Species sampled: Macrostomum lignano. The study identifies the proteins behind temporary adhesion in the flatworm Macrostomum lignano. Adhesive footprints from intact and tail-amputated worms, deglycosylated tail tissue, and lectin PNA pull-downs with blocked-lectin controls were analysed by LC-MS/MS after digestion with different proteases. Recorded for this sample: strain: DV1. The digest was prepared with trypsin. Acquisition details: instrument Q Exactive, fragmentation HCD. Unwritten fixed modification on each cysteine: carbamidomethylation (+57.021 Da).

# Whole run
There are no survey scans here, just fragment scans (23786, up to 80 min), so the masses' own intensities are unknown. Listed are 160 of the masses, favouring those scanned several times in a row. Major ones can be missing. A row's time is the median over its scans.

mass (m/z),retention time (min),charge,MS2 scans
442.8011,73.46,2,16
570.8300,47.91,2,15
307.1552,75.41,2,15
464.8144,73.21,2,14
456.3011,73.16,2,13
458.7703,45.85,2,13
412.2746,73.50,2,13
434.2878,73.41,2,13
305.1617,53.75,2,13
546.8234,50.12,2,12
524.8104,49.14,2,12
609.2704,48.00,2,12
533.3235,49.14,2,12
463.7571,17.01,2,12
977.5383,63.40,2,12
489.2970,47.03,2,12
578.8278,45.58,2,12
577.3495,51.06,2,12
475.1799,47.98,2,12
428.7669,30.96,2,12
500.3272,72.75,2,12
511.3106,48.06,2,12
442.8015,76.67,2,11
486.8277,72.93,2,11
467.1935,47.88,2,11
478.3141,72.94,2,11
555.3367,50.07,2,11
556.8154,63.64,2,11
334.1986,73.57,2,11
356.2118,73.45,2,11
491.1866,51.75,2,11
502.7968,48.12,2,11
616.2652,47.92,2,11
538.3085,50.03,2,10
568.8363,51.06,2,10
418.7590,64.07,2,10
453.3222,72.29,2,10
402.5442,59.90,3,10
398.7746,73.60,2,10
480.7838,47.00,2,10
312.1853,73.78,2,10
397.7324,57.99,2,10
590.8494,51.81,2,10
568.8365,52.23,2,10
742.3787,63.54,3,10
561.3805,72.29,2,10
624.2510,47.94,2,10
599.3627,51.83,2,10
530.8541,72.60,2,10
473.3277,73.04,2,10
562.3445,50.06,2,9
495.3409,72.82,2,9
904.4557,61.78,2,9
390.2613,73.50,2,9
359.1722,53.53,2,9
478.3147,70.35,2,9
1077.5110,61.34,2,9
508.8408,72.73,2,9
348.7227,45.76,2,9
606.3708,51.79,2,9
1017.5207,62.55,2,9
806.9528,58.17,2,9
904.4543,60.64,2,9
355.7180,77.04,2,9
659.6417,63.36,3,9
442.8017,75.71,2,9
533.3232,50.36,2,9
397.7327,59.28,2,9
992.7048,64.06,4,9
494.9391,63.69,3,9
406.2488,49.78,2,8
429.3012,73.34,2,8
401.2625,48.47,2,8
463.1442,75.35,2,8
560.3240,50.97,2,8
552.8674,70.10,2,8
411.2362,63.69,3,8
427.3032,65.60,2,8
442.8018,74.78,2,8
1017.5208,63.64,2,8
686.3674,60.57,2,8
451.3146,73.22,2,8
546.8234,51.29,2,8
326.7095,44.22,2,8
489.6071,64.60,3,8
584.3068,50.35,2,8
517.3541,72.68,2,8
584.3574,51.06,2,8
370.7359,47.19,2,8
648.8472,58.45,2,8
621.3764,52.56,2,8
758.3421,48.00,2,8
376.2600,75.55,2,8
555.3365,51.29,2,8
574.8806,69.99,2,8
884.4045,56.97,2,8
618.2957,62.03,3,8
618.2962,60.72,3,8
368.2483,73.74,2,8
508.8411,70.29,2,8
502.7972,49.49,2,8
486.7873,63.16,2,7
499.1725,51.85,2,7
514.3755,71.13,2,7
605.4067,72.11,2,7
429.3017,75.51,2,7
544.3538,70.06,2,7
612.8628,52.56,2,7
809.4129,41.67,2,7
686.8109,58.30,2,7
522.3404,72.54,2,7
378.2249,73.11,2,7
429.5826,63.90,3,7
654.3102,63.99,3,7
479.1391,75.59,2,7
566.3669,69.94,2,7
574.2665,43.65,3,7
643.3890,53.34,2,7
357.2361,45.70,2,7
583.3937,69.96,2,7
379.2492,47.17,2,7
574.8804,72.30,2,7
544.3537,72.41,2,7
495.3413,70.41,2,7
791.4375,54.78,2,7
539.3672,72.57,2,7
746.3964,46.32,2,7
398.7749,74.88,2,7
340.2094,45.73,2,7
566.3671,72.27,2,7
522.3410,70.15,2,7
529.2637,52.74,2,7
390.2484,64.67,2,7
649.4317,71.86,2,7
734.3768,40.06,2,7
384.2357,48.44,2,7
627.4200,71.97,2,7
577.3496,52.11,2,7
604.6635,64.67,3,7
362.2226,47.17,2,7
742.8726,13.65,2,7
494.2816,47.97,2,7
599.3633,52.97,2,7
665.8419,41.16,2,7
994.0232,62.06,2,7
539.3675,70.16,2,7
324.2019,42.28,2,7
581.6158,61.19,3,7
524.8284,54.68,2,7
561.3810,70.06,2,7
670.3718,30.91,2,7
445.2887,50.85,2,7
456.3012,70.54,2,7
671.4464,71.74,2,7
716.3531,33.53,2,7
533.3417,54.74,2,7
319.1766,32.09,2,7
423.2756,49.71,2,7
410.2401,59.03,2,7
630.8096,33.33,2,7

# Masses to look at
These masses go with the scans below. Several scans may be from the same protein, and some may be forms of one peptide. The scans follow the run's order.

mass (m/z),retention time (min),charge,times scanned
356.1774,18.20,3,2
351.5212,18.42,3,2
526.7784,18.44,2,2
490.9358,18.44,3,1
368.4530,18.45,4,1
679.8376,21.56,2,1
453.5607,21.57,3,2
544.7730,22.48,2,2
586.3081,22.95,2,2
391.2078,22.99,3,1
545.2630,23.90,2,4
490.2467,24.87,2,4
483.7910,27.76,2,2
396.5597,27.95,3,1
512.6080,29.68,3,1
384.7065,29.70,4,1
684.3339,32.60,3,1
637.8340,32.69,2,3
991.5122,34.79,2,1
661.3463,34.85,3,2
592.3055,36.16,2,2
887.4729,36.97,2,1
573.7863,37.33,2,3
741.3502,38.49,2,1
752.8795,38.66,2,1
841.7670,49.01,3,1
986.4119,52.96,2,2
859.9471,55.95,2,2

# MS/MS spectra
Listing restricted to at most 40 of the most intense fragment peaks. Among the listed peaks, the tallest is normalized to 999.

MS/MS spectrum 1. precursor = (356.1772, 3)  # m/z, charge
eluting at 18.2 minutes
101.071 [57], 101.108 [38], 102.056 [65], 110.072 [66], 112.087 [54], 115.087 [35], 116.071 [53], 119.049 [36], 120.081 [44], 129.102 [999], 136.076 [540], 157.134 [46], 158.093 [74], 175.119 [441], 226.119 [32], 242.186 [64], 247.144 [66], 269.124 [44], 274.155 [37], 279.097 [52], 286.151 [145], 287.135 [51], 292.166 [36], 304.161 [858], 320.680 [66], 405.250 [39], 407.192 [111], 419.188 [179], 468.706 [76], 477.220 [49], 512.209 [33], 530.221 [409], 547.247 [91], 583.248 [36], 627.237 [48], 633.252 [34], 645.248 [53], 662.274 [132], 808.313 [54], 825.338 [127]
Fragment annotation: 304.161 (y2); 136.076 (imm(Y)); 175.119 (y1); 530.221 (y4-17); 419.188 (y3); 286.151 (y2-18); 662.274 (y5); 825.338 (y6); 407.192 (internal KYD); 547.247 (y4); 468.706 (y7-17(2+)); 158.093 (y1-17); 102.056 (imm(E)); 242.186 (b2); 101.071 (imm(Q)); 112.087 (imm(R-17)); 808.313 (y6-17); 645.248 (y5-17); 279.097 (internal YD); 287.135 (y2-17); 477.220 (y7(2+)); 405.250 (b3); 101.108 (imm(K)); 292.166 (internal KY)
Possible identities:
1. LKYDQDER (high)

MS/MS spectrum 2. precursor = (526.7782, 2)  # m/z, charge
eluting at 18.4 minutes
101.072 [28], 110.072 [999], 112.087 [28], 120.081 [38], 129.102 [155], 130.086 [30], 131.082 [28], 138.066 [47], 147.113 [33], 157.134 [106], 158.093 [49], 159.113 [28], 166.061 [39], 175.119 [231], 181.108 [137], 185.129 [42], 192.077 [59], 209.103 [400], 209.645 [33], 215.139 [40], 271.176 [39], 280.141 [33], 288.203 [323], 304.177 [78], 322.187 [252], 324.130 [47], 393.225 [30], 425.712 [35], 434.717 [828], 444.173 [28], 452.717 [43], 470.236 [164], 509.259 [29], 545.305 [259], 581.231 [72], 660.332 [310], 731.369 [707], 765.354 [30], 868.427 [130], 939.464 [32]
Fragment annotation: 110.072 (imm(H)); 434.717 (y7(2+)); 731.369 (y6); 209.103 (internal AH); 288.203 (y2); 660.332 (y5); 545.305 (y4); 322.187 (b3); 175.119 (y1); 470.236 (y8(2+)); 181.108 (internal AH-28); 868.427 (y7); 157.134 (a2); 304.177 (b3-18); 158.093 (y1-17); 324.130 (internal HAD); 185.129 (b2); 271.176 (y2-17); 425.712 (y7-18(2+)); 280.141 (internal AHA); 939.464 (y8); 393.225 (b4); 765.354 (b7); 101.072 (imm(Q)); 444.173 (internal ADQE); 112.087 (imm(R-17))
Possible identities:
1. LAHADQEIR (high)

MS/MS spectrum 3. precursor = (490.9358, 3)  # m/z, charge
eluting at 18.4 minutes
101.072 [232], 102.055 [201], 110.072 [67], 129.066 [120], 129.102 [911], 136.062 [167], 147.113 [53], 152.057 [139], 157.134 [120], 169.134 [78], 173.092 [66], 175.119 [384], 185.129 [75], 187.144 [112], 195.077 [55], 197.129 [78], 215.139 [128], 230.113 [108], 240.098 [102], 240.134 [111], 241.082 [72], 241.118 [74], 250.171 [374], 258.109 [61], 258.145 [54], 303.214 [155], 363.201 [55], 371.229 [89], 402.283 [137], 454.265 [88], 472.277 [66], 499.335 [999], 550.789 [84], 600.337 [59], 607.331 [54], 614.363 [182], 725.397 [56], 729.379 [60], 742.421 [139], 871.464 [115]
Fragment annotation: 499.335 (y4); 175.119 (y1); 250.171 (y4(2+)); 101.072 (imm(Q)); 102.055 (imm(E)); 614.363 (y5); 303.214 (y2); 742.421 (y6); 402.283 (y3); 215.139 (internal LT); 871.464 (y7); 187.144 (internal LT-28); 240.134 (b2-18); 230.113 (internal TQ); 240.098 (internal QE-18); 371.229 (b3); 454.265 (b4-18); 550.789 (y9(2+)); 169.134 (internal PV-28); 197.129 (internal PV); 241.118 (b2-17); 472.277 (b4); 258.109 (internal QE); 729.379 (b6); 600.337 (b5); 725.397 (y6-17); 363.201 (y6-17(2+)); 607.331 (y10(2+)); 258.145 (b2)
Possible identities:
1. KELTQEQDPVKR (high)

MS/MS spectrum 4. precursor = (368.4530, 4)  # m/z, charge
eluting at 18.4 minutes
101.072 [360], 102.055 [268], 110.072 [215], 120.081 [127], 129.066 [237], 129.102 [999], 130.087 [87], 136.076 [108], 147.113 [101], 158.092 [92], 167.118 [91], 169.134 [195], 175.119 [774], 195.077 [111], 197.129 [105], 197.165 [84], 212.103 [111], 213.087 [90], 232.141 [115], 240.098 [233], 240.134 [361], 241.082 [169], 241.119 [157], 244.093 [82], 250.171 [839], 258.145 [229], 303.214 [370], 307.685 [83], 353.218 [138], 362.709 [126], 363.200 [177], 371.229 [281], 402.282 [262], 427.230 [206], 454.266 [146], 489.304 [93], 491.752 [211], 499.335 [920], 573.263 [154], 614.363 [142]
The same neutral mass as scan 3, at another charge and at about the same time. The peaks in common include scan 3's b2, b3, y1, y2, y3, y4, y4(2+) and y5.
Fragment annotation: 499.335 (y4); 250.171 (y4(2+)); 175.119 (y1); 303.214 (y2); 240.134 (b2-18); 101.072 (imm(Q)); 371.229 (b3); 102.055 (imm(E)); 402.282 (y3); 258.145 (b2); 491.752 (y8-17(2+)); 427.230 (y7-18(2+)); 169.134 (internal PV-28); 363.200 (y6-17(2+)); 241.119 (b2-17); 454.266 (b4-18); 614.363 (y5); 353.218 (b3-18); 362.709 (y6-18(2+)); 197.129 (internal PV); 158.092 (y1-17); 167.118 (y4(3+)); 213.087 (internal DP); 307.685 (y5(2+)); 244.093 (internal QD)
Possible identities:
1. KELTQEQDPVKR (high)

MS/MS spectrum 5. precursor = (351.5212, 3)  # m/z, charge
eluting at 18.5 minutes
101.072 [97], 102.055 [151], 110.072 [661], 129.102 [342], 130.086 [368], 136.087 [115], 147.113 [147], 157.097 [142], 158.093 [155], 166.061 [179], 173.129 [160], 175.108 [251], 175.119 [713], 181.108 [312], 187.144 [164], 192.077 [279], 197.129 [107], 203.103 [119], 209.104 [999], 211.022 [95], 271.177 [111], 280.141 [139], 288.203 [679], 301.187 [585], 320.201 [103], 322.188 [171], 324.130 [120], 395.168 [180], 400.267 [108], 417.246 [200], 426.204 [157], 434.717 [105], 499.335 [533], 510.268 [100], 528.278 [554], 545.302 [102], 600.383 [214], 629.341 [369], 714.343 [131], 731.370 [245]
Same neutral mass as scan 2, at another charge and at about the same time. Shared peaks include that scan's b3, y1, y2, y4, y6 and y7(2+).
Fragment annotation: 175.119 (y1); 288.203 (y2); 110.072 (imm(H)); 528.278 (y4-17); 731.370 (y6); 417.246 (y3); 395.168 (internal AHAD); 322.188 (b3); 426.204 (y7-17(2+)); 158.093 (y1-17); 102.055 (imm(E)); 280.141 (internal AHA); 714.343 (y6-17); 324.130 (internal HAD); 271.177 (y2-17); 434.717 (y7(2+)); 545.302 (y4); 101.072 (imm(Q))
Possible identities:
1. LAHADQEIR (high)

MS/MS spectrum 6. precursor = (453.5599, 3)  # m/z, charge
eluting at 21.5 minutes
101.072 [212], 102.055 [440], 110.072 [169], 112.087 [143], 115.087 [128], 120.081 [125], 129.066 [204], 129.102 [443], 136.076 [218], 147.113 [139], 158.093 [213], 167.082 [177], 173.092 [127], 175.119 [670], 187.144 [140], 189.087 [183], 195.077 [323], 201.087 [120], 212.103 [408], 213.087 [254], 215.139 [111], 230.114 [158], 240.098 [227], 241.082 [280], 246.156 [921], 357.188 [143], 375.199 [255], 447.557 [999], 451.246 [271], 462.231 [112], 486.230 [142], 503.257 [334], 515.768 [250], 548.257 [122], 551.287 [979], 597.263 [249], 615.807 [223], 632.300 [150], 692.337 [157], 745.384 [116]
Fragment annotation: 447.557 (prec-18(3+)); 551.287 (y9(2+)); 246.156 (y2); 175.119 (y1); 102.055 (imm(E)); 503.257 (y4); 241.082 (b2-17); 451.246 (y7(2+)); 375.199 (y3); 515.768 (y8(2+)); 597.263 (b5-17); 240.098 (b2-18); 615.807 (y10(2+)); 158.093 (y1-17); 101.072 (a1); 230.114 (a2); 632.300 (y5); 357.188 (y3-18); 112.087 (imm(R-17)); 486.230 (y4-17); 173.092 (internal EA-28); 548.257 (b9-18(2+)); 201.087 (internal EA); 745.384 (y6)
Possible identities:
1. QEAERLEQEAR (high)

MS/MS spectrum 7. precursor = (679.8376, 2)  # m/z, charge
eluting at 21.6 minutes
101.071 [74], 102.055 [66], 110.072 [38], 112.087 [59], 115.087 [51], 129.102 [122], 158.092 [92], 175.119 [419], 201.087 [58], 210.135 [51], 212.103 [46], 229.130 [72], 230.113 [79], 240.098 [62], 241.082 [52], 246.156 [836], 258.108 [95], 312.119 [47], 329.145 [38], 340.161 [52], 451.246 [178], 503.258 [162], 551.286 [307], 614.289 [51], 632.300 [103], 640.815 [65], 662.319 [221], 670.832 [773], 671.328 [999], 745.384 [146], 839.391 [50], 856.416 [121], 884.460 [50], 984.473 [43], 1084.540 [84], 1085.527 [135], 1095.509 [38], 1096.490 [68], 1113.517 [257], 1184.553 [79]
Same neutral mass as scan 6, at another charge and at about the same time. Shared peaks include that scan's y1, y2, y4, y5, y6, y7(2+) and y9(2+).
Fragment annotation: 671.328 (prec-17(2+)); 246.156 (y2); 670.832 (prec-18(2+)); 175.119 (y1); 551.286 (y9(2+)); 1113.517 (b9); 451.246 (y7(2+)); 503.258 (y4); 745.384 (y6); 1085.527 (a9); 856.416 (b7); 632.300 (y5); 258.108 (b2); 158.092 (y1-17); 1084.540 (y9-17); 230.113 (a2); 1184.553 (b10); 101.071 (a1); 229.130 (y2-17); 1096.490 (b9-17); 102.055 (imm(E)); 240.098 (b2-18); 112.087 (imm(R-17)); 201.087 (internal EA); 241.082 (b2-17); 614.289 (b5); 884.460 (y7-17); 839.391 (b7-17); 312.119 (b3-17); 984.473 (b8); 329.145 (b3); 1095.509 (b9-18)
Possible identities:
1. QEAERLEQEAR (high)

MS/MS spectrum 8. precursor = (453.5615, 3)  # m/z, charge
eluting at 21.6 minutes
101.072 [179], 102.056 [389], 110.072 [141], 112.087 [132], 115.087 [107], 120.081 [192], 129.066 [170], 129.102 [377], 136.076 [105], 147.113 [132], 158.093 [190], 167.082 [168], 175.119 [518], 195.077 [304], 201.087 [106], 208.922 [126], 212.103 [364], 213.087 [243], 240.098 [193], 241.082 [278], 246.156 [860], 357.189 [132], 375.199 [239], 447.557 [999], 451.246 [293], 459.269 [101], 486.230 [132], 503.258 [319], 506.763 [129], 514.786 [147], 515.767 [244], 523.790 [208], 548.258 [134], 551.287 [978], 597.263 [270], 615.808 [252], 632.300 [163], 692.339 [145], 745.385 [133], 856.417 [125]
The same neutral mass as scan 7, at another charge and at about the same time. Shared peaks include that scan's b7, y1, y2, y4, y5, y6, y7(2+) and y9(2+).
Fragment annotation: 447.557 (prec-18(3+)); 551.287 (y9(2+)); 246.156 (y2); 175.119 (y1); 102.056 (imm(E)); 503.258 (y4); 451.246 (y7(2+)); 241.082 (b2-17); 597.263 (b5-17); 615.808 (y10(2+)); 515.767 (y8(2+)); 375.199 (y3); 240.098 (b2-18); 158.093 (y1-17); 101.072 (a1); 632.300 (y5); 548.258 (b9-18(2+)); 745.385 (y6); 112.087 (imm(R-17)); 357.189 (y3-18); 486.230 (y4-17); 506.763 (y8-18(2+)); 856.417 (b7); 201.087 (internal EA)
Possible identities:
1. QEAERLEQEAR (high)

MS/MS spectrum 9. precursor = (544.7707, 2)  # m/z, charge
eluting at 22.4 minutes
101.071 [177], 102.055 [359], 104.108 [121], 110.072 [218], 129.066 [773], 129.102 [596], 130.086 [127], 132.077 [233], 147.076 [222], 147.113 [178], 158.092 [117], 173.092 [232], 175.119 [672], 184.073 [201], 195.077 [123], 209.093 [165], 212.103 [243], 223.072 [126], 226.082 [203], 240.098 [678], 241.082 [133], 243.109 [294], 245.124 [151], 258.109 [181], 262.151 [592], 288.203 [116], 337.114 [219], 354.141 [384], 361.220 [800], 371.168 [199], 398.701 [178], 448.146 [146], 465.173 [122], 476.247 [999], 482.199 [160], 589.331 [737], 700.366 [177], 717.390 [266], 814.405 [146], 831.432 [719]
Fragment annotation: 476.247 (y4); 361.220 (y3); 589.331 (y5); 831.432 (y7); 240.098 (b2-18); 175.119 (y1); 262.151 (y2); 354.141 (b3-18); 102.055 (a1); 243.109 (internal QN); 717.390 (y6); 371.168 (internal QNQ); 258.109 (b2); 101.071 (imm(Q)); 700.366 (y6-17); 482.199 (b4-18); 245.124 (y2-17); 814.405 (y7-17); 241.082 (b2-17); 158.092 (y1-17)
Possible identities:
1. EQNQLDVSR (high)

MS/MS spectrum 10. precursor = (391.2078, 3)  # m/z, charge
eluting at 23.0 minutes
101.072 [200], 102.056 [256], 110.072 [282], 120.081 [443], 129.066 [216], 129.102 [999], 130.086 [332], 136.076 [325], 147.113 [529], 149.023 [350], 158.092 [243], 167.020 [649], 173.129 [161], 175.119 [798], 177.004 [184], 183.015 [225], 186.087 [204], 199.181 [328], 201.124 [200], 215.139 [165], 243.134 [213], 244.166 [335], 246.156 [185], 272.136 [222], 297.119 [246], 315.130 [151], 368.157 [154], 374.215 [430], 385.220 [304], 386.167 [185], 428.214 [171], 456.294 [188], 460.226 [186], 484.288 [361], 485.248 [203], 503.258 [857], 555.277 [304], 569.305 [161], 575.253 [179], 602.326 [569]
Fragment annotation: 503.258 (y4); 175.119 (y1); 602.326 (y5); 374.215 (y3); 102.056 (imm(E)); 297.119 (internal EGQ-18); 158.092 (y1-17); 243.134 (b2); 485.248 (y4-18); 101.072 (imm(Q)); 386.167 (internal EGQA); 246.156 (y2); 428.214 (b4); 215.139 (a2); 315.130 (internal EGQ)
Possible identities:
1. IEGQAAVEQAR (high)

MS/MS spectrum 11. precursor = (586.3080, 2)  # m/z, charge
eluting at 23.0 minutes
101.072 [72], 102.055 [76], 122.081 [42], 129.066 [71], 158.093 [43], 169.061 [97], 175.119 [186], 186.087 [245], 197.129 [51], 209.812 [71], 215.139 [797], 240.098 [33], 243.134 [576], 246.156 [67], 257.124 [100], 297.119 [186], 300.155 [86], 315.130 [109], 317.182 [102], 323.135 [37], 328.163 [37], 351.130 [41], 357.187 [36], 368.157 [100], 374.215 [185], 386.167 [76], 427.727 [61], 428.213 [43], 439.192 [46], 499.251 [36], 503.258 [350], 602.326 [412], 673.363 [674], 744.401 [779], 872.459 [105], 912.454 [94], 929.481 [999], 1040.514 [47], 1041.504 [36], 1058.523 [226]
The same neutral mass as scan 10, in a different charge state and at about the same time. Shared peaks include scan 10's b2, b4, y1, y2, y3, y4 and y5.
Fragment annotation: 929.481 (y9); 215.139 (a2); 744.401 (y7); 673.363 (y6); 243.134 (b2); 602.326 (y5); 503.258 (y4); 186.087 (internal GQ); 1058.523 (y10); 175.119 (y1); 297.119 (internal EGQ-18); 374.215 (y3); 315.130 (internal EGQ); 872.459 (y8); 257.124 (internal GQA); 912.454 (y9-17); 300.155 (b3); 386.167 (internal EGQA); 102.055 (imm(E)); 101.072 (imm(Q)); 246.156 (y2); 427.727 (y8-18(2+)); 1040.514 (y10-18); 158.093 (y1-17); 428.213 (b4); 328.163 (internal GQAA); 357.187 (y3-17); 499.251 (b5); 1041.504 (y10-17)
Possible identities:
1. IEGQAAVEQAR (high)

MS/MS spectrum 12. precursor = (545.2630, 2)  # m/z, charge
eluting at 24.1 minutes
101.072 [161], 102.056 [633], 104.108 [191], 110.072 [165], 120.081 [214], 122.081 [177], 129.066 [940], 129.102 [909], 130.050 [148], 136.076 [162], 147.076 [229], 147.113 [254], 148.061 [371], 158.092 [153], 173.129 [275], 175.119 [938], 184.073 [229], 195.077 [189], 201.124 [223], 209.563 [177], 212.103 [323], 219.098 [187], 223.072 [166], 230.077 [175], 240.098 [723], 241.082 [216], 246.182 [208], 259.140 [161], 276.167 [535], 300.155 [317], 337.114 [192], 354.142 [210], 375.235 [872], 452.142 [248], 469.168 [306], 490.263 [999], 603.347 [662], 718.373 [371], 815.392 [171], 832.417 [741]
Fragment annotation: 490.263 (y4); 175.119 (y1); 375.235 (y3); 832.417 (y7); 240.098 (b2-18); 603.347 (y5); 102.056 (a1); 276.167 (y2); 718.373 (y6); 469.168 (b4-18); 173.129 (internal VT-28); 201.124 (internal VT); 241.082 (b2-17); 354.142 (b3-18); 230.077 (internal ND); 815.392 (y7-17); 101.072 (imm(Q)); 259.140 (y2-17); 158.092 (y1-17)
Possible identities:
1. EQNDLDVTR (high)

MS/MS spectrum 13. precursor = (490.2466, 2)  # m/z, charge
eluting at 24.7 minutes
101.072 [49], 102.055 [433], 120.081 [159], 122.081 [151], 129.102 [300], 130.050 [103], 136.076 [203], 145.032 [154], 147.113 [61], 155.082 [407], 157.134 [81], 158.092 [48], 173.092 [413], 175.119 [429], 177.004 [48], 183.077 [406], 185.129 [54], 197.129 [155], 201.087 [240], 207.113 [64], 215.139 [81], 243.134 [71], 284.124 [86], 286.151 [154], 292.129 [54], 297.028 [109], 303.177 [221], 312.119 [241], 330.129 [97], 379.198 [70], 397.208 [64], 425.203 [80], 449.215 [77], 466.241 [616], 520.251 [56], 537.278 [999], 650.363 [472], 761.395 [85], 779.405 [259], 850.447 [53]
Fragment annotation: 537.278 (y4); 466.241 (y3); 650.363 (y5); 102.055 (a1); 175.119 (y1); 173.092 (a2); 183.077 (b2-18); 779.405 (y6); 312.119 (b3-18); 201.087 (b2); 303.177 (y2); 136.076 (imm(Y)); 286.151 (y2-17); 330.129 (b3); 761.395 (y6-18); 215.139 (internal EL-28); 157.134 (internal LA-28); 425.203 (b4-18); 449.215 (y3-17); 243.134 (internal EL); 520.251 (y4-17); 185.129 (internal LA); 292.129 (internal YQ); 850.447 (y7); 101.072 (imm(Q)); 158.092 (y1-17)
Possible identities:
1. EAELAYQR (high)

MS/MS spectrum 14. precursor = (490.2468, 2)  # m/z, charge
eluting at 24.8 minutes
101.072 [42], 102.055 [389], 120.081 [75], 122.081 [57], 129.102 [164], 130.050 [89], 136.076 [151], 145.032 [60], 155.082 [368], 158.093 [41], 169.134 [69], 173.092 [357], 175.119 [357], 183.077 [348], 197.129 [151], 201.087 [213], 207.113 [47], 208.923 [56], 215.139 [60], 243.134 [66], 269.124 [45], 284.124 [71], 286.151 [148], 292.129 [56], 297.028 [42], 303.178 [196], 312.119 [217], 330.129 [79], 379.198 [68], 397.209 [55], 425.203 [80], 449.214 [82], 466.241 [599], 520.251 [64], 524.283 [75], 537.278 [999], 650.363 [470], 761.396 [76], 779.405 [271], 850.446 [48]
Same precursor as scan 13 and at about the same time. Shared peaks include scan 13's b3, y1, y2, y3, y4, y5, y6 and y7.
Fragment annotation: 537.278 (y4); 466.241 (y3); 650.363 (y5); 102.055 (a1); 173.092 (a2); 175.119 (y1); 183.077 (b2-18); 779.405 (y6); 312.119 (b3-18); 201.087 (b2); 303.178 (y2); 136.076 (imm(Y)); 286.151 (y2-17); 449.214 (y3-17); 425.203 (b4-18); 330.129 (b3); 761.396 (y6-18); 243.134 (internal EL); 520.251 (y4-17); 215.139 (internal EL-28); 292.129 (internal YQ); 850.446 (y7); 101.072 (imm(Q)); 158.093 (y1-17)
Possible identities:
1. EAELAYQR (high)

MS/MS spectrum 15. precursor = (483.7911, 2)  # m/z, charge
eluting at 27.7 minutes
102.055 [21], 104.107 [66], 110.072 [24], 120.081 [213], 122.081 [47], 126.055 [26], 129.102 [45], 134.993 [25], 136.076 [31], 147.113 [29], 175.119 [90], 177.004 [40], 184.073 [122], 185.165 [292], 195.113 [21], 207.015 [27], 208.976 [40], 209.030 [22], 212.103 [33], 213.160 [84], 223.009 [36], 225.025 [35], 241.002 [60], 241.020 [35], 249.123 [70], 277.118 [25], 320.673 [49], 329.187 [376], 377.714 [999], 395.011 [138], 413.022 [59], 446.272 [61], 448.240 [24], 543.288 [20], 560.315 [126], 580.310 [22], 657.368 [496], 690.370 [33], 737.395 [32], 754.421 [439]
Fragment annotation: 377.714 (y7(2+)); 657.368 (y6); 754.421 (y7); 329.187 (y6(2+)); 185.165 (a2); 560.315 (y5); 175.119 (y1); 213.160 (b2); 446.272 (y4); 320.673 (y6-17(2+)); 212.103 (internal PN); 737.395 (y7-17); 580.310 (internal PPNSAL); 195.113 (internal PP); 543.288 (y5-17)
Possible identities:
1. IVPPNSALR (high)

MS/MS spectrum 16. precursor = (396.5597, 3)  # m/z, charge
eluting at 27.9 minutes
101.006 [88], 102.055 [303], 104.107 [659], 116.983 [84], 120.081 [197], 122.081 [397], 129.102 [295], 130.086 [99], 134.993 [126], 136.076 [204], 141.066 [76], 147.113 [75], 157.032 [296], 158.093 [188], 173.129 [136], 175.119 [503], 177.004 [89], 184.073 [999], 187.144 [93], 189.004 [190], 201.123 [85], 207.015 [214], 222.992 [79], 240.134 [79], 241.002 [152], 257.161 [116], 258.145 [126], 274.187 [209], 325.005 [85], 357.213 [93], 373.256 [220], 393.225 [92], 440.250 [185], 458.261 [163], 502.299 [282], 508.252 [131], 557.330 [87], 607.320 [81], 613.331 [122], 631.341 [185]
Fragment annotation: 175.119 (y1); 102.055 (imm(E)); 502.299 (y4); 373.256 (y3); 274.187 (y2); 158.093 (y1-17); 631.341 (y5); 440.250 (b4-18); 458.261 (b4); 258.145 (b2); 613.331 (y5-18); 257.161 (y2-17); 357.213 (b3); 557.330 (b5); 240.134 (b2-18)
Possible identities:
1. KEVTVEEVVR (high)

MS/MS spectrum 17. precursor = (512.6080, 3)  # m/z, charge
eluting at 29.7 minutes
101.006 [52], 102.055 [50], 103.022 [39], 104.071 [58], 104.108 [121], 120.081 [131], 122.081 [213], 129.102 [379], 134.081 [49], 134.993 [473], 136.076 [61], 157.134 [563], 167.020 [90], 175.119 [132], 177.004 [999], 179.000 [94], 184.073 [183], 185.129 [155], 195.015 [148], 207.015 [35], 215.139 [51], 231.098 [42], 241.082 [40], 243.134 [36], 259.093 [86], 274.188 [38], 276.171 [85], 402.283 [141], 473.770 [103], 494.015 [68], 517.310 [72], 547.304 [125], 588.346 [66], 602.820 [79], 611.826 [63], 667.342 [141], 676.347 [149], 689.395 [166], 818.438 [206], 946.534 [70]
Fragment annotation: 157.134 (a2); 818.438 (y7); 689.395 (y6); 185.129 (b2); 676.347 (y11(2+)); 667.342 (y11-18(2+)); 402.283 (y3); 175.119 (y1); 120.081 (imm(F)); 547.304 (y9(2+)); 473.770 (y8(2+)); 259.093 (internal EE); 276.171 (internal FK); 602.820 (y10-18(2+)); 517.310 (y4); 946.534 (y8); 588.346 (y5); 611.826 (y10(2+)); 215.139 (internal LE-28); 102.055 (imm(E)); 231.098 (internal ET); 241.082 (internal EE-18); 274.188 (y2); 243.134 (internal LE)
Possible identities:
1. ALEEFKETADKVR (high)

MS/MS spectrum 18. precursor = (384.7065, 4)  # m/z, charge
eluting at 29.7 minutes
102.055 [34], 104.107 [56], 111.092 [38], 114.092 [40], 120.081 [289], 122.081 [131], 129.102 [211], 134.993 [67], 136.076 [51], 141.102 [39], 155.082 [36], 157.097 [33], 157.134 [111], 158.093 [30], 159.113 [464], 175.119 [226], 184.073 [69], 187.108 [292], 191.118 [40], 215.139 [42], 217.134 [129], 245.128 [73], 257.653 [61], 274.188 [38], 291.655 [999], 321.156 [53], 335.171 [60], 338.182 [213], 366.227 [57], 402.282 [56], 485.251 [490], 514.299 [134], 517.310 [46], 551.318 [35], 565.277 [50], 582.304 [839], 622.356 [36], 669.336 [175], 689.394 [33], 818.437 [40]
The same neutral mass as scan 17, at another charge and at about the same time. The peaks in common include scan 17's y1, y2, y3, y4, y6 and y7.
Fragment annotation: 120.081 (imm(F)); 175.119 (y1); 157.134 (a2); 402.282 (y3); 517.310 (y4); 818.437 (y7); 274.188 (y2); 102.055 (imm(E)); 689.394 (y6); 158.093 (y1-17)
Possible identities:
1. ALEEFKETADKVR (fairly high)

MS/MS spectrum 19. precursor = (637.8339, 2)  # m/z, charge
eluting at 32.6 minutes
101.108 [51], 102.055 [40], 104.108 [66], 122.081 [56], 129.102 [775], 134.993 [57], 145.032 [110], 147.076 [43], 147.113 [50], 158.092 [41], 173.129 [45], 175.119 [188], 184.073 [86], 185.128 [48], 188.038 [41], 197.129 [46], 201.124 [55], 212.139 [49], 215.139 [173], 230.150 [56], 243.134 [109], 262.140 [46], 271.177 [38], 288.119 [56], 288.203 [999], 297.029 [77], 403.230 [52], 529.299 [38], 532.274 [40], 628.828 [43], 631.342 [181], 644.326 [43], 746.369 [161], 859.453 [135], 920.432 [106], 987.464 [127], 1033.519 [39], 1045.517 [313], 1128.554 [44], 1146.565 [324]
Fragment annotation: 288.203 (y2); 1146.565 (y10); 1045.517 (y9); 175.119 (y1); 631.342 (y5); 215.139 (internal EI-28); 746.369 (y6); 859.453 (y7); 987.464 (b9); 243.134 (internal EI); 230.150 (b2); 288.119 (internal TGE); 403.230 (y3); 101.108 (a1); 212.139 (b2-18); 1128.554 (y10-18); 644.326 (b6); 628.828 (prec-18(2+)); 158.092 (y1-17); 532.274 (y4); 102.055 (imm(E)); 529.299 (b5); 271.177 (y2-17)
Possible identities:
1. KTGEIDVEDLR (high)

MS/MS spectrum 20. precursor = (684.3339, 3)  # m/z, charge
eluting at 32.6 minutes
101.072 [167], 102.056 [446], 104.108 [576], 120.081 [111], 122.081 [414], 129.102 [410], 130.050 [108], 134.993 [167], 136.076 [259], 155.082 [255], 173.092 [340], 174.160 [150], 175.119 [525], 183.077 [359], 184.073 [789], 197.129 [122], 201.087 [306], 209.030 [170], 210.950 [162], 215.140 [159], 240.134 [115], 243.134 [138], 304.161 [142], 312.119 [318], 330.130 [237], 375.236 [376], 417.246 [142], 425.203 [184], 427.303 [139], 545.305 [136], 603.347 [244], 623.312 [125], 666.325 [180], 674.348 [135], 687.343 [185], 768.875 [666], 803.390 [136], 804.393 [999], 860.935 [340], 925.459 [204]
Fragment annotation: 804.393 (y13(2+)); 768.875 (y12(2+)); 175.119 (y1); 102.056 (a1); 375.236 (y3); 183.077 (b2-18); 860.935 (y14(2+)); 173.092 (a2); 312.119 (b3-18); 201.087 (b2); 136.076 (imm(Y)); 603.347 (y5); 330.130 (b3); 925.459 (y15(2+)); 687.343 (y11(2+)); 425.203 (b4-18); 101.072 (imm(Q)); 215.140 (internal EL-28); 243.134 (internal EL); 623.312 (y10(2+))
Possible identities:
1. EAELAYQREQNDLDVTR with an M+1 precursor (high)

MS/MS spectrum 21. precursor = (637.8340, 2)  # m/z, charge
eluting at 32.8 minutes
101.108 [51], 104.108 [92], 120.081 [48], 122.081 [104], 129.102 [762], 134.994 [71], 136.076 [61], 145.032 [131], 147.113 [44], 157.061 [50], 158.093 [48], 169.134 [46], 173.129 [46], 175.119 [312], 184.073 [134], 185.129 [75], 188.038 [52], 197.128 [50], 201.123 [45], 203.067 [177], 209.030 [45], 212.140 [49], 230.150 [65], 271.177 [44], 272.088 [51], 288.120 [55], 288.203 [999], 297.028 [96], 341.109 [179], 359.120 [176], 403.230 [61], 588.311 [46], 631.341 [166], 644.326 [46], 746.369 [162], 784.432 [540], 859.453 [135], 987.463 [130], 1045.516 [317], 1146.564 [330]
Same precursor as scan 19 and at about the same time. The peaks in common include that scan's y1, y2, y3, y5, y6, y7, y9 and y10.
Fragment annotation: 288.203 (y2); 1146.564 (y10); 1045.516 (y9); 175.119 (y1); 631.341 (y5); 746.369 (y6); 859.453 (y7); 987.463 (b9); 230.150 (b2); 403.230 (y3); 288.120 (internal TGE); 101.108 (a1); 212.140 (b2-18); 158.093 (y1-17); 644.326 (b6); 271.177 (y2-17)
Possible identities:
1. KTGEIDVEDLR (high)

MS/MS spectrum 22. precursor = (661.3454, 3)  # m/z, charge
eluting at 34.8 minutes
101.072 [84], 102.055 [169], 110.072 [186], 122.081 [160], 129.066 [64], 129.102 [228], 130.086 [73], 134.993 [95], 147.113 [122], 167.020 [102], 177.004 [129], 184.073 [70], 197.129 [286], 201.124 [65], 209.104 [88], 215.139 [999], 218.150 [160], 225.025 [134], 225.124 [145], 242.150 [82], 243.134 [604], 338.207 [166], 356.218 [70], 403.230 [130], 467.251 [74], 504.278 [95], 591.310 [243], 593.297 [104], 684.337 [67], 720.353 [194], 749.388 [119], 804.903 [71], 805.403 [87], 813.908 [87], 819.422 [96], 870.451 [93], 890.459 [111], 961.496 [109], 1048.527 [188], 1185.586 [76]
Fragment annotation: 215.139 (a2); 243.134 (b2); 591.310 (y6); 129.102 (y1-18); 720.353 (y7); 1048.527 (y11); 110.072 (imm(H)); 102.055 (a1); 338.207 (b3-18); 218.150 (y2); 225.124 (b2-18); 403.230 (y4); 147.113 (y1); 749.388 (y15(2+)); 890.459 (y9); 961.496 (y10); 593.297 (y12(2+)); 819.422 (y8); 504.278 (y5); 870.451 (y17(2+)); 209.104 (internal AH); 813.908 (y16(2+)); 805.403 (y16-18(2+) 13C); 101.072 (imm(Q)); 242.150 (internal LQ); 1185.586 (y12); 467.251 (b4-18); 130.086 (y1-17); 804.903 (y16-18(2+)); 356.218 (b3); 684.337 (y14-17(2+)); 201.124 (y2-17)
Possible identities:
1. ELLELQAHSAAVESTGQAK (high)

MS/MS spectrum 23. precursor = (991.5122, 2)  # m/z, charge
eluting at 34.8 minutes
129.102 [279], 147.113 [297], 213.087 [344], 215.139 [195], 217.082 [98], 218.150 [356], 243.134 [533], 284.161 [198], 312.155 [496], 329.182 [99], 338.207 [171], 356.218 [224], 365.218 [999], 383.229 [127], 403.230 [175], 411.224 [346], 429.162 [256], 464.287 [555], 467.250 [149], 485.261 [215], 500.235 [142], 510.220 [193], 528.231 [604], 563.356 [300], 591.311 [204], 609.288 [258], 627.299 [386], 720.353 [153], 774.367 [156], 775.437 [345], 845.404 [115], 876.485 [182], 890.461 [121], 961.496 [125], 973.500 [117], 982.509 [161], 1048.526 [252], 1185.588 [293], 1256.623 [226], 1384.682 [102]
Same neutral mass as scan 22, at another charge and at about the same time. Shared peaks include scan 22's y2, y4, y6, y7, y9, y10, y11 and y12.
Fragment annotation: 243.134 (b2); 218.150 (y2); 147.113 (y1); 1185.588 (y12); 129.102 (y1-18); 1048.526 (y11); 1256.623 (y13); 356.218 (b3); 485.261 (b4); 591.311 (y6); 215.139 (a2); 403.230 (y4); 338.207 (b3-18); 982.509 (prec-18(2+)); 720.353 (y7); 467.250 (b4-18); 961.496 (y10); 890.461 (y9); 1384.682 (y14); 329.182 (y3-17)
Possible identities:
1. ELLELQAHSAAVESTGQAK (high)

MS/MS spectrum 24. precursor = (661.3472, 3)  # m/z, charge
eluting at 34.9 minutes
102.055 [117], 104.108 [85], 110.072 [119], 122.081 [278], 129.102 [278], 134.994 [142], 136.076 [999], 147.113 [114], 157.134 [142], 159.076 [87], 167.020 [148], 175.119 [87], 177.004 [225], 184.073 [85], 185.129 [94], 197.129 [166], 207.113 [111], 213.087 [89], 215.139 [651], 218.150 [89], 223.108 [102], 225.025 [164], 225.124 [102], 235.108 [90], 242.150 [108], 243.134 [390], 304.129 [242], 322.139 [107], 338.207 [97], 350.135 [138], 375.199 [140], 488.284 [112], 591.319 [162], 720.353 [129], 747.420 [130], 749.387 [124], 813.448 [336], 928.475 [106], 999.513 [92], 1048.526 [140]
The same precursor as scan 22 and at about the same time. Recurring here: that scan's b2, y1, y2, y7, y11 and y15(2+).
Fragment annotation: 215.139 (a2); 243.134 (b2); 129.102 (y1-18); 1048.526 (y11); 720.353 (y7); 749.387 (y15(2+)); 110.072 (imm(H)); 102.055 (a1); 147.113 (y1); 242.150 (internal AAV); 225.124 (b2-18); 338.207 (b3-18); 218.150 (y2)
Possible identities:
1. ELLELQAHSAAVESTGQAK (fairly high)

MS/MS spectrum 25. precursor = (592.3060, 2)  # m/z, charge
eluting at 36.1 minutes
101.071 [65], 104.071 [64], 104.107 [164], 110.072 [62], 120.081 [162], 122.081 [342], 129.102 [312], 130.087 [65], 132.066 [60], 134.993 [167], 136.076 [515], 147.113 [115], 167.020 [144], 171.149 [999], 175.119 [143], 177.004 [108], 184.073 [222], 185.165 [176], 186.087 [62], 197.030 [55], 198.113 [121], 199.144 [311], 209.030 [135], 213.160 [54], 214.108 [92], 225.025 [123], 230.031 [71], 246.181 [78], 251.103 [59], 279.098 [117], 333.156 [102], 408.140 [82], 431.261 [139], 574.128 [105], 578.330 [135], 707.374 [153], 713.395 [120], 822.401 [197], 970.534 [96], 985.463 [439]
Fragment annotation: 171.149 (a2); 136.076 (imm(Y)); 985.463 (y8); 129.102 (y1-18); 199.144 (b2); 822.401 (y7); 120.081 (imm(F)); 707.374 (y6); 431.261 (y4); 578.330 (y5); 279.098 (internal YD); 147.113 (y1); 333.156 (internal FGQ); 408.140 (internal YDE); 246.181 (y2); 130.087 (y1-17); 101.071 (imm(Q)); 186.087 (internal GQ); 251.103 (internal YD-28)
Possible identities:
1. VVYDEFGQVK (high)

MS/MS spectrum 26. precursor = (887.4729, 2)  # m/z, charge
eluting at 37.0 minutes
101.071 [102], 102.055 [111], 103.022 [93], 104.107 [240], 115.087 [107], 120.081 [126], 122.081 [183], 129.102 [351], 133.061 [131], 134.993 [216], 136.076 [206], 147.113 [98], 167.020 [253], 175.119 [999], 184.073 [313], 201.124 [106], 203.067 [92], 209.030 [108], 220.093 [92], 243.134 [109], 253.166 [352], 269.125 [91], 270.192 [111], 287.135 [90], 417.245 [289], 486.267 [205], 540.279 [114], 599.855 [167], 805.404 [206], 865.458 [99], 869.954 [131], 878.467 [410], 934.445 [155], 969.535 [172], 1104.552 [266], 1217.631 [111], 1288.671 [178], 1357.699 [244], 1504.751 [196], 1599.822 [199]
Fragment annotation: 175.119 (y1); 878.467 (prec-18(2+)); 253.166 (b2-17); 417.245 (y3); 1104.552 (y10); 1357.699 (b13); 805.404 (y7); 486.267 (b4); 1599.822 (b15); 1504.751 (y14); 1288.671 (y12); 969.535 (b9); 934.445 (y8); 540.279 (b5-17); 1217.631 (y11); 270.192 (b2); 102.055 (imm(E)); 243.134 (internal IE); 287.135 (y2-17)
Possible identities:
1. LRSEALGIESTAELER (high)

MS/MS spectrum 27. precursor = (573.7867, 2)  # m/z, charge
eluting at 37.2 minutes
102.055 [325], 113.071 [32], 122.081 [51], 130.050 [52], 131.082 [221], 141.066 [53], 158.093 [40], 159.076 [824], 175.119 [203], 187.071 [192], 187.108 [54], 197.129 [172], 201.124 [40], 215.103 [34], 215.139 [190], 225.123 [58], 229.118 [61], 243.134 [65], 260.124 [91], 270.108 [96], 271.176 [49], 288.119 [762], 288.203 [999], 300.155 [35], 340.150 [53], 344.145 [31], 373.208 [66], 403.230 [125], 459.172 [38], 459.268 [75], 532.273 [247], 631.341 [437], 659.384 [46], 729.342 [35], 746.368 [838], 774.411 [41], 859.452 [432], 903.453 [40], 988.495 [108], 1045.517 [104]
Against scan 19, this peptide measures about 128.09 Da lighter. Shared peaks include that scan's y1, y2, y3, y4, y5, y6, y7 and y9.
Fragment annotation: 288.203 (y2); 746.368 (y6); 159.076 (b2); 288.119 (b3); 631.341 (y5); 859.452 (y7); 102.055 (imm(E)); 532.273 (y4); 131.082 (a2); 175.119 (y1); 187.071 (internal GE); 215.139 (internal EI-28); 403.230 (y3); 988.495 (y8); 1045.517 (y9); 270.108 (b3-18); 260.124 (a3); 243.134 (internal EI); 229.118 (internal ID); 225.123 (internal EI-18); 187.108 (internal DV-28); 141.066 (b2-18); 271.176 (y2-17); 158.093 (y1-17); 201.124 (internal ID-28); 459.172 (internal DVED); 300.155 (internal GEI); 729.342 (y6-17); 215.103 (internal DV); 344.145 (internal DVE)
Possible identities:
1. TGEIDVEDLR (high)

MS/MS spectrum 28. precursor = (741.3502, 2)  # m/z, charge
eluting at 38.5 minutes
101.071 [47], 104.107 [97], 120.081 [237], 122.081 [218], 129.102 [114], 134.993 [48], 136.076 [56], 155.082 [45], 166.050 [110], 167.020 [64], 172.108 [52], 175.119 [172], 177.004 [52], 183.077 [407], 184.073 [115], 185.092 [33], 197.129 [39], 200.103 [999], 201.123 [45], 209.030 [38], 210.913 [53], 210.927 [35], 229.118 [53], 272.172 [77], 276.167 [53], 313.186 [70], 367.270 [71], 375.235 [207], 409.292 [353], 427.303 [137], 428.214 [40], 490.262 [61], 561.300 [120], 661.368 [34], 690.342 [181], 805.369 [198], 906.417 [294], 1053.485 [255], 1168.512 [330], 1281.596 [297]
Fragment annotation: 200.103 (b2); 183.077 (b2-17); 1168.512 (y10); 1281.596 (y11); 906.417 (y8); 1053.485 (y9); 120.081 (imm(F)); 375.235 (y3); 805.369 (y7); 690.342 (y6); 175.119 (y1); 561.300 (y5); 313.186 (b3); 490.262 (y4); 229.118 (internal LD); 276.167 (y2); 172.108 (a2); 101.071 (imm(Q)); 201.123 (internal VT); 428.214 (b4)
Possible identities:
1. AQLDFTDEADVTR with an M+1 precursor (high)

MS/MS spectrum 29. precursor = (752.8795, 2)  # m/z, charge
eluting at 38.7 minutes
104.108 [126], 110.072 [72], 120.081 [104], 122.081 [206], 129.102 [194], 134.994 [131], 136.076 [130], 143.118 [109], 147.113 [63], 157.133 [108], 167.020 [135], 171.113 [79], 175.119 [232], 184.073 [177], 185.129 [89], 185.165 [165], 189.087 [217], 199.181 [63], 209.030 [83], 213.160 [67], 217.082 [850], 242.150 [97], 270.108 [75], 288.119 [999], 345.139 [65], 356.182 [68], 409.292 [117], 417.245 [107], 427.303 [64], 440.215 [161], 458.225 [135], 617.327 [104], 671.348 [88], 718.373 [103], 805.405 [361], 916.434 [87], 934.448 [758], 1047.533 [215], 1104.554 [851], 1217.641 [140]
Compared with scan 26, the neutral mass is about 269.19 Da lighter. The peaks in common include scan 26's y1, y3, y7, y8, y10 and y11. Shifted by that mass: scan 26's b4 to 217.082 (b2 here).
Fragment annotation: 288.119 (b3); 1104.554 (y10); 217.082 (b2); 934.448 (y8); 805.405 (y7); 175.119 (y1); 189.087 (a2); 1047.533 (y9); 440.215 (b5-18); 1217.641 (y11); 458.225 (b5); 143.118 (internal LG-28); 157.133 (internal AL-28); 417.245 (y3); 617.327 (y5); 718.373 (y6); 242.150 (internal ALG); 185.129 (internal AL); 916.434 (y8-18); 171.113 (internal LG); 270.108 (b3-18)
Possible identities:
1. SEALGIESTAELER (high)

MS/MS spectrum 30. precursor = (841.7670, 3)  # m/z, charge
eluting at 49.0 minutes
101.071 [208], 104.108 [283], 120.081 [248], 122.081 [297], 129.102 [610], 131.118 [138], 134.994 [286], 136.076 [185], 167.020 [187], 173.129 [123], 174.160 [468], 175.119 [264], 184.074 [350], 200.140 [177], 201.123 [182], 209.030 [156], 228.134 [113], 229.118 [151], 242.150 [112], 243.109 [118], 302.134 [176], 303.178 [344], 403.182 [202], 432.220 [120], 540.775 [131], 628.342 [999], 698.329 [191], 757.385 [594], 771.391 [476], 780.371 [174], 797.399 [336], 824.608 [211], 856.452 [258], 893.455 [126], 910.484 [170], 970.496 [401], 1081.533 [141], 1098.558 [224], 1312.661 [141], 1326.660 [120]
Fragment annotation: 628.342 (y5); 757.385 (y6); 970.496 (y8); 303.178 (y2); 797.399 (b7); 175.119 (y1); 856.452 (y7); 1098.558 (b10); 101.071 (imm(Q)); 403.182 (internal TSVD); 698.329 (b6); 201.123 (internal DI-28); 200.140 (internal NL-28); 302.134 (internal SVD); 780.371 (b7-17); 910.484 (b8); 229.118 (internal DI); 1081.533 (b10-17); 1312.661 (b12); 540.775 (y9-18(2+)); 893.455 (b8-17); 432.220 (y3); 1326.660 (y11); 243.109 (internal QN); 228.134 (internal NL); 242.150 (internal IQ)
Possible identities:
1. MPQNNLVITSVDIQNVEPVEQR (high)

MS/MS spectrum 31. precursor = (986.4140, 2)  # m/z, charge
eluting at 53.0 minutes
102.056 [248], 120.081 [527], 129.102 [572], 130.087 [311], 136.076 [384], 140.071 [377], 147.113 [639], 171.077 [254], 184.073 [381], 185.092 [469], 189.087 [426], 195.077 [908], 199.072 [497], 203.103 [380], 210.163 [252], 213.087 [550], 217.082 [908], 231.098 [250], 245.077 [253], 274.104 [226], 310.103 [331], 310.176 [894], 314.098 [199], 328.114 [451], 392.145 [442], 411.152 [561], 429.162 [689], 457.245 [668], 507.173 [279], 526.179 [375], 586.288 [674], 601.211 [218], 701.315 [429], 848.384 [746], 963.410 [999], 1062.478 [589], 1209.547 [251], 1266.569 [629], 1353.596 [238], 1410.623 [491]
Fragment annotation: 963.410 (y7); 217.082 (internal TD); 310.176 (y2); 848.384 (y6); 429.162 (b4-18); 586.288 (y4); 457.245 (y3); 147.113 (y1); 1266.569 (y10); 1062.478 (y8); 129.102 (y1-18); 213.087 (b2-18); 120.081 (imm(F)); 199.072 (internal TD-18); 1410.623 (y12); 328.114 (b3-18); 392.145 (internal FDE); 701.315 (y5); 189.087 (internal TD-28); 136.076 (imm(Y)); 203.103 (a2); 130.087 (y1-17); 507.173 (internal DFDE); 245.077 (internal DE); 1209.547 (y9); 231.098 (b2); 102.056 (a1); 1353.596 (y11); 274.104 (internal TDG); 601.211 (b6-18)
Possible identities:
1. ETDTDGSGFVDFDEFYK (high)

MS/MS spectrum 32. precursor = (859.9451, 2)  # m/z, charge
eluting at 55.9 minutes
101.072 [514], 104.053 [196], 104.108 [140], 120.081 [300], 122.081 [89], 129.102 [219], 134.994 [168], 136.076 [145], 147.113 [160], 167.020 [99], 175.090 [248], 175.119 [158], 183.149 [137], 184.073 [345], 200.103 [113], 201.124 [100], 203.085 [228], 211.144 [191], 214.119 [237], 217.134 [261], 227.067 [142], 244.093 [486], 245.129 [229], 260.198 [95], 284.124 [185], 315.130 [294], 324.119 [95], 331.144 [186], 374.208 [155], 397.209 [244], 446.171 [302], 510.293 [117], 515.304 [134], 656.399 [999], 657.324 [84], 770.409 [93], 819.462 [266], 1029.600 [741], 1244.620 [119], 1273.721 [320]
Fragment annotation: 656.399 (y6); 1029.600 (y9); 101.072 (imm(Q)); 244.093 (internal QD); 1273.721 (y11); 446.171 (b4); 120.081 (imm(F)); 315.130 (internal AQD); 819.462 (y7); 217.134 (internal PF-28); 175.090 (a2); 397.209 (internal PGEI); 245.129 (internal PF); 203.085 (b2); 129.102 (y1-18); 104.053 (imm(M)); 211.144 (internal PL); 331.144 (b3); 284.124 (internal PGE); 147.113 (y1); 374.208 (internal PLY); 136.076 (imm(Y)); 183.149 (internal PL-28); 515.304 (y9(2+)); 510.293 (internal PGEIL); 200.103 (internal AQ); 260.198 (y2); 657.324 (internal PLYPGE)
Possible identities:
1. MAQDPFPLYPGEILK (high)

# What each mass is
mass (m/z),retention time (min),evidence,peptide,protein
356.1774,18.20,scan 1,LKYDQDER,EF-hand domain-containing protein (A0A267H0I8)
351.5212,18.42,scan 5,LAHADQEIR,Major vault protein (A0A1I8JD39)
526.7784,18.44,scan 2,LAHADQEIR,Major vault protein (A0A1I8JD39)
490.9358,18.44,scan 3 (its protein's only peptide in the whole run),KELTQEQDPVKR,Uncharacterized protein (A0A267GMD2) (rests on one peptide)
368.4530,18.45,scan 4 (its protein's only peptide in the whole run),KELTQEQDPVKR,Uncharacterized protein (A0A267GMD2) (rests on one peptide)
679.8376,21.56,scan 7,QEAERLEQEAR,Major vault protein (A0A1I8JD39)
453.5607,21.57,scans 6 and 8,QEAERLEQEAR,Major vault protein (A0A1I8JD39)
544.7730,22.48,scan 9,EQNQLDVSR,a variant or close relative of Major vault protein (A0A1I8JD39)
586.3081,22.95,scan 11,IEGQAAVEQAR,Major vault protein (A0A1I8JD39)
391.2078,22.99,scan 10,IEGQAAVEQAR,Major vault protein (A0A1I8JD39)
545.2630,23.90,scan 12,EQNDLDVTR,Major vault protein (A0A1I8JD39)
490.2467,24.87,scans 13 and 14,EAELAYQR,Major vault protein (A0A1I8JD39)
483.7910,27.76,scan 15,IVPPNSALR,Major vault protein (A0A1I8JD39)
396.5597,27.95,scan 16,KEVTVEEVVR,Major vault protein (A0A1I8JD39)
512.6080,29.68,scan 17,ALEEFKETADKVR,Major vault protein (A0A1I8JD39)
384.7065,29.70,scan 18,ALEEFKETADKVR,Major vault protein (A0A1I8JD39)
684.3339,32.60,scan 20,EAELAYQREQNDLDVTR with an M+1 precursor,Major vault protein (A0A1I8JD39)
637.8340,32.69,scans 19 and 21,KTGEIDVEDLR,EF-hand domain-containing protein (A0A267H0I8)
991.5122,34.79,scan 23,ELLELQAHSAAVESTGQAK,Major vault protein (A0A1I8JD39)
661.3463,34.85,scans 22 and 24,ELLELQAHSAAVESTGQAK,Major vault protein (A0A1I8JD39)
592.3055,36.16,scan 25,VVYDEFGQVK,Major vault protein (A0A1I8JD39)
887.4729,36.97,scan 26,LRSEALGIESTAELER,Major vault protein (A0A1I8JD39)
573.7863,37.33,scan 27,TGEIDVEDLR,EF-hand domain-containing protein (A0A267H0I8)
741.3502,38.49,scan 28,AQLDFTDEADVTR with an M+1 precursor,Major vault protein (A0A1I8JD39)
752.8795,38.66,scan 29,SEALGIESTAELER,Major vault protein (A0A1I8JD39)
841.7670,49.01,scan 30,MPQNNLVITSVDIQNVEPVEQR,Major vault protein (A0A1I8JD39)
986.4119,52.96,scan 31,ETDTDGSGFVDFDEFYK,EF-hand domain-containing protein (A0A267H0I8)
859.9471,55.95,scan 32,MAQDPFPLYPGEILK,Major vault protein (A0A1I8JD39)

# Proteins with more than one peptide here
- Scans 1, 19, 21, 27 and 31: 4 peptides of EF-hand domain-containing protein (BOX15_Mlig012703g3, A0A267H0I8). These scans cover residues 116-123, 136-146 and 167-183 of its 188 residues.
- Scans 2, 5, 6, 7, 8, 9, 10, 11, 12, 13, 14, 15, 16, 17, 18, 20, 22, 23, 24, 25, 26, 28, 29, 30 and 32: 17 peptides of Major vault protein (A0A1I8JD39) or of its close relatives.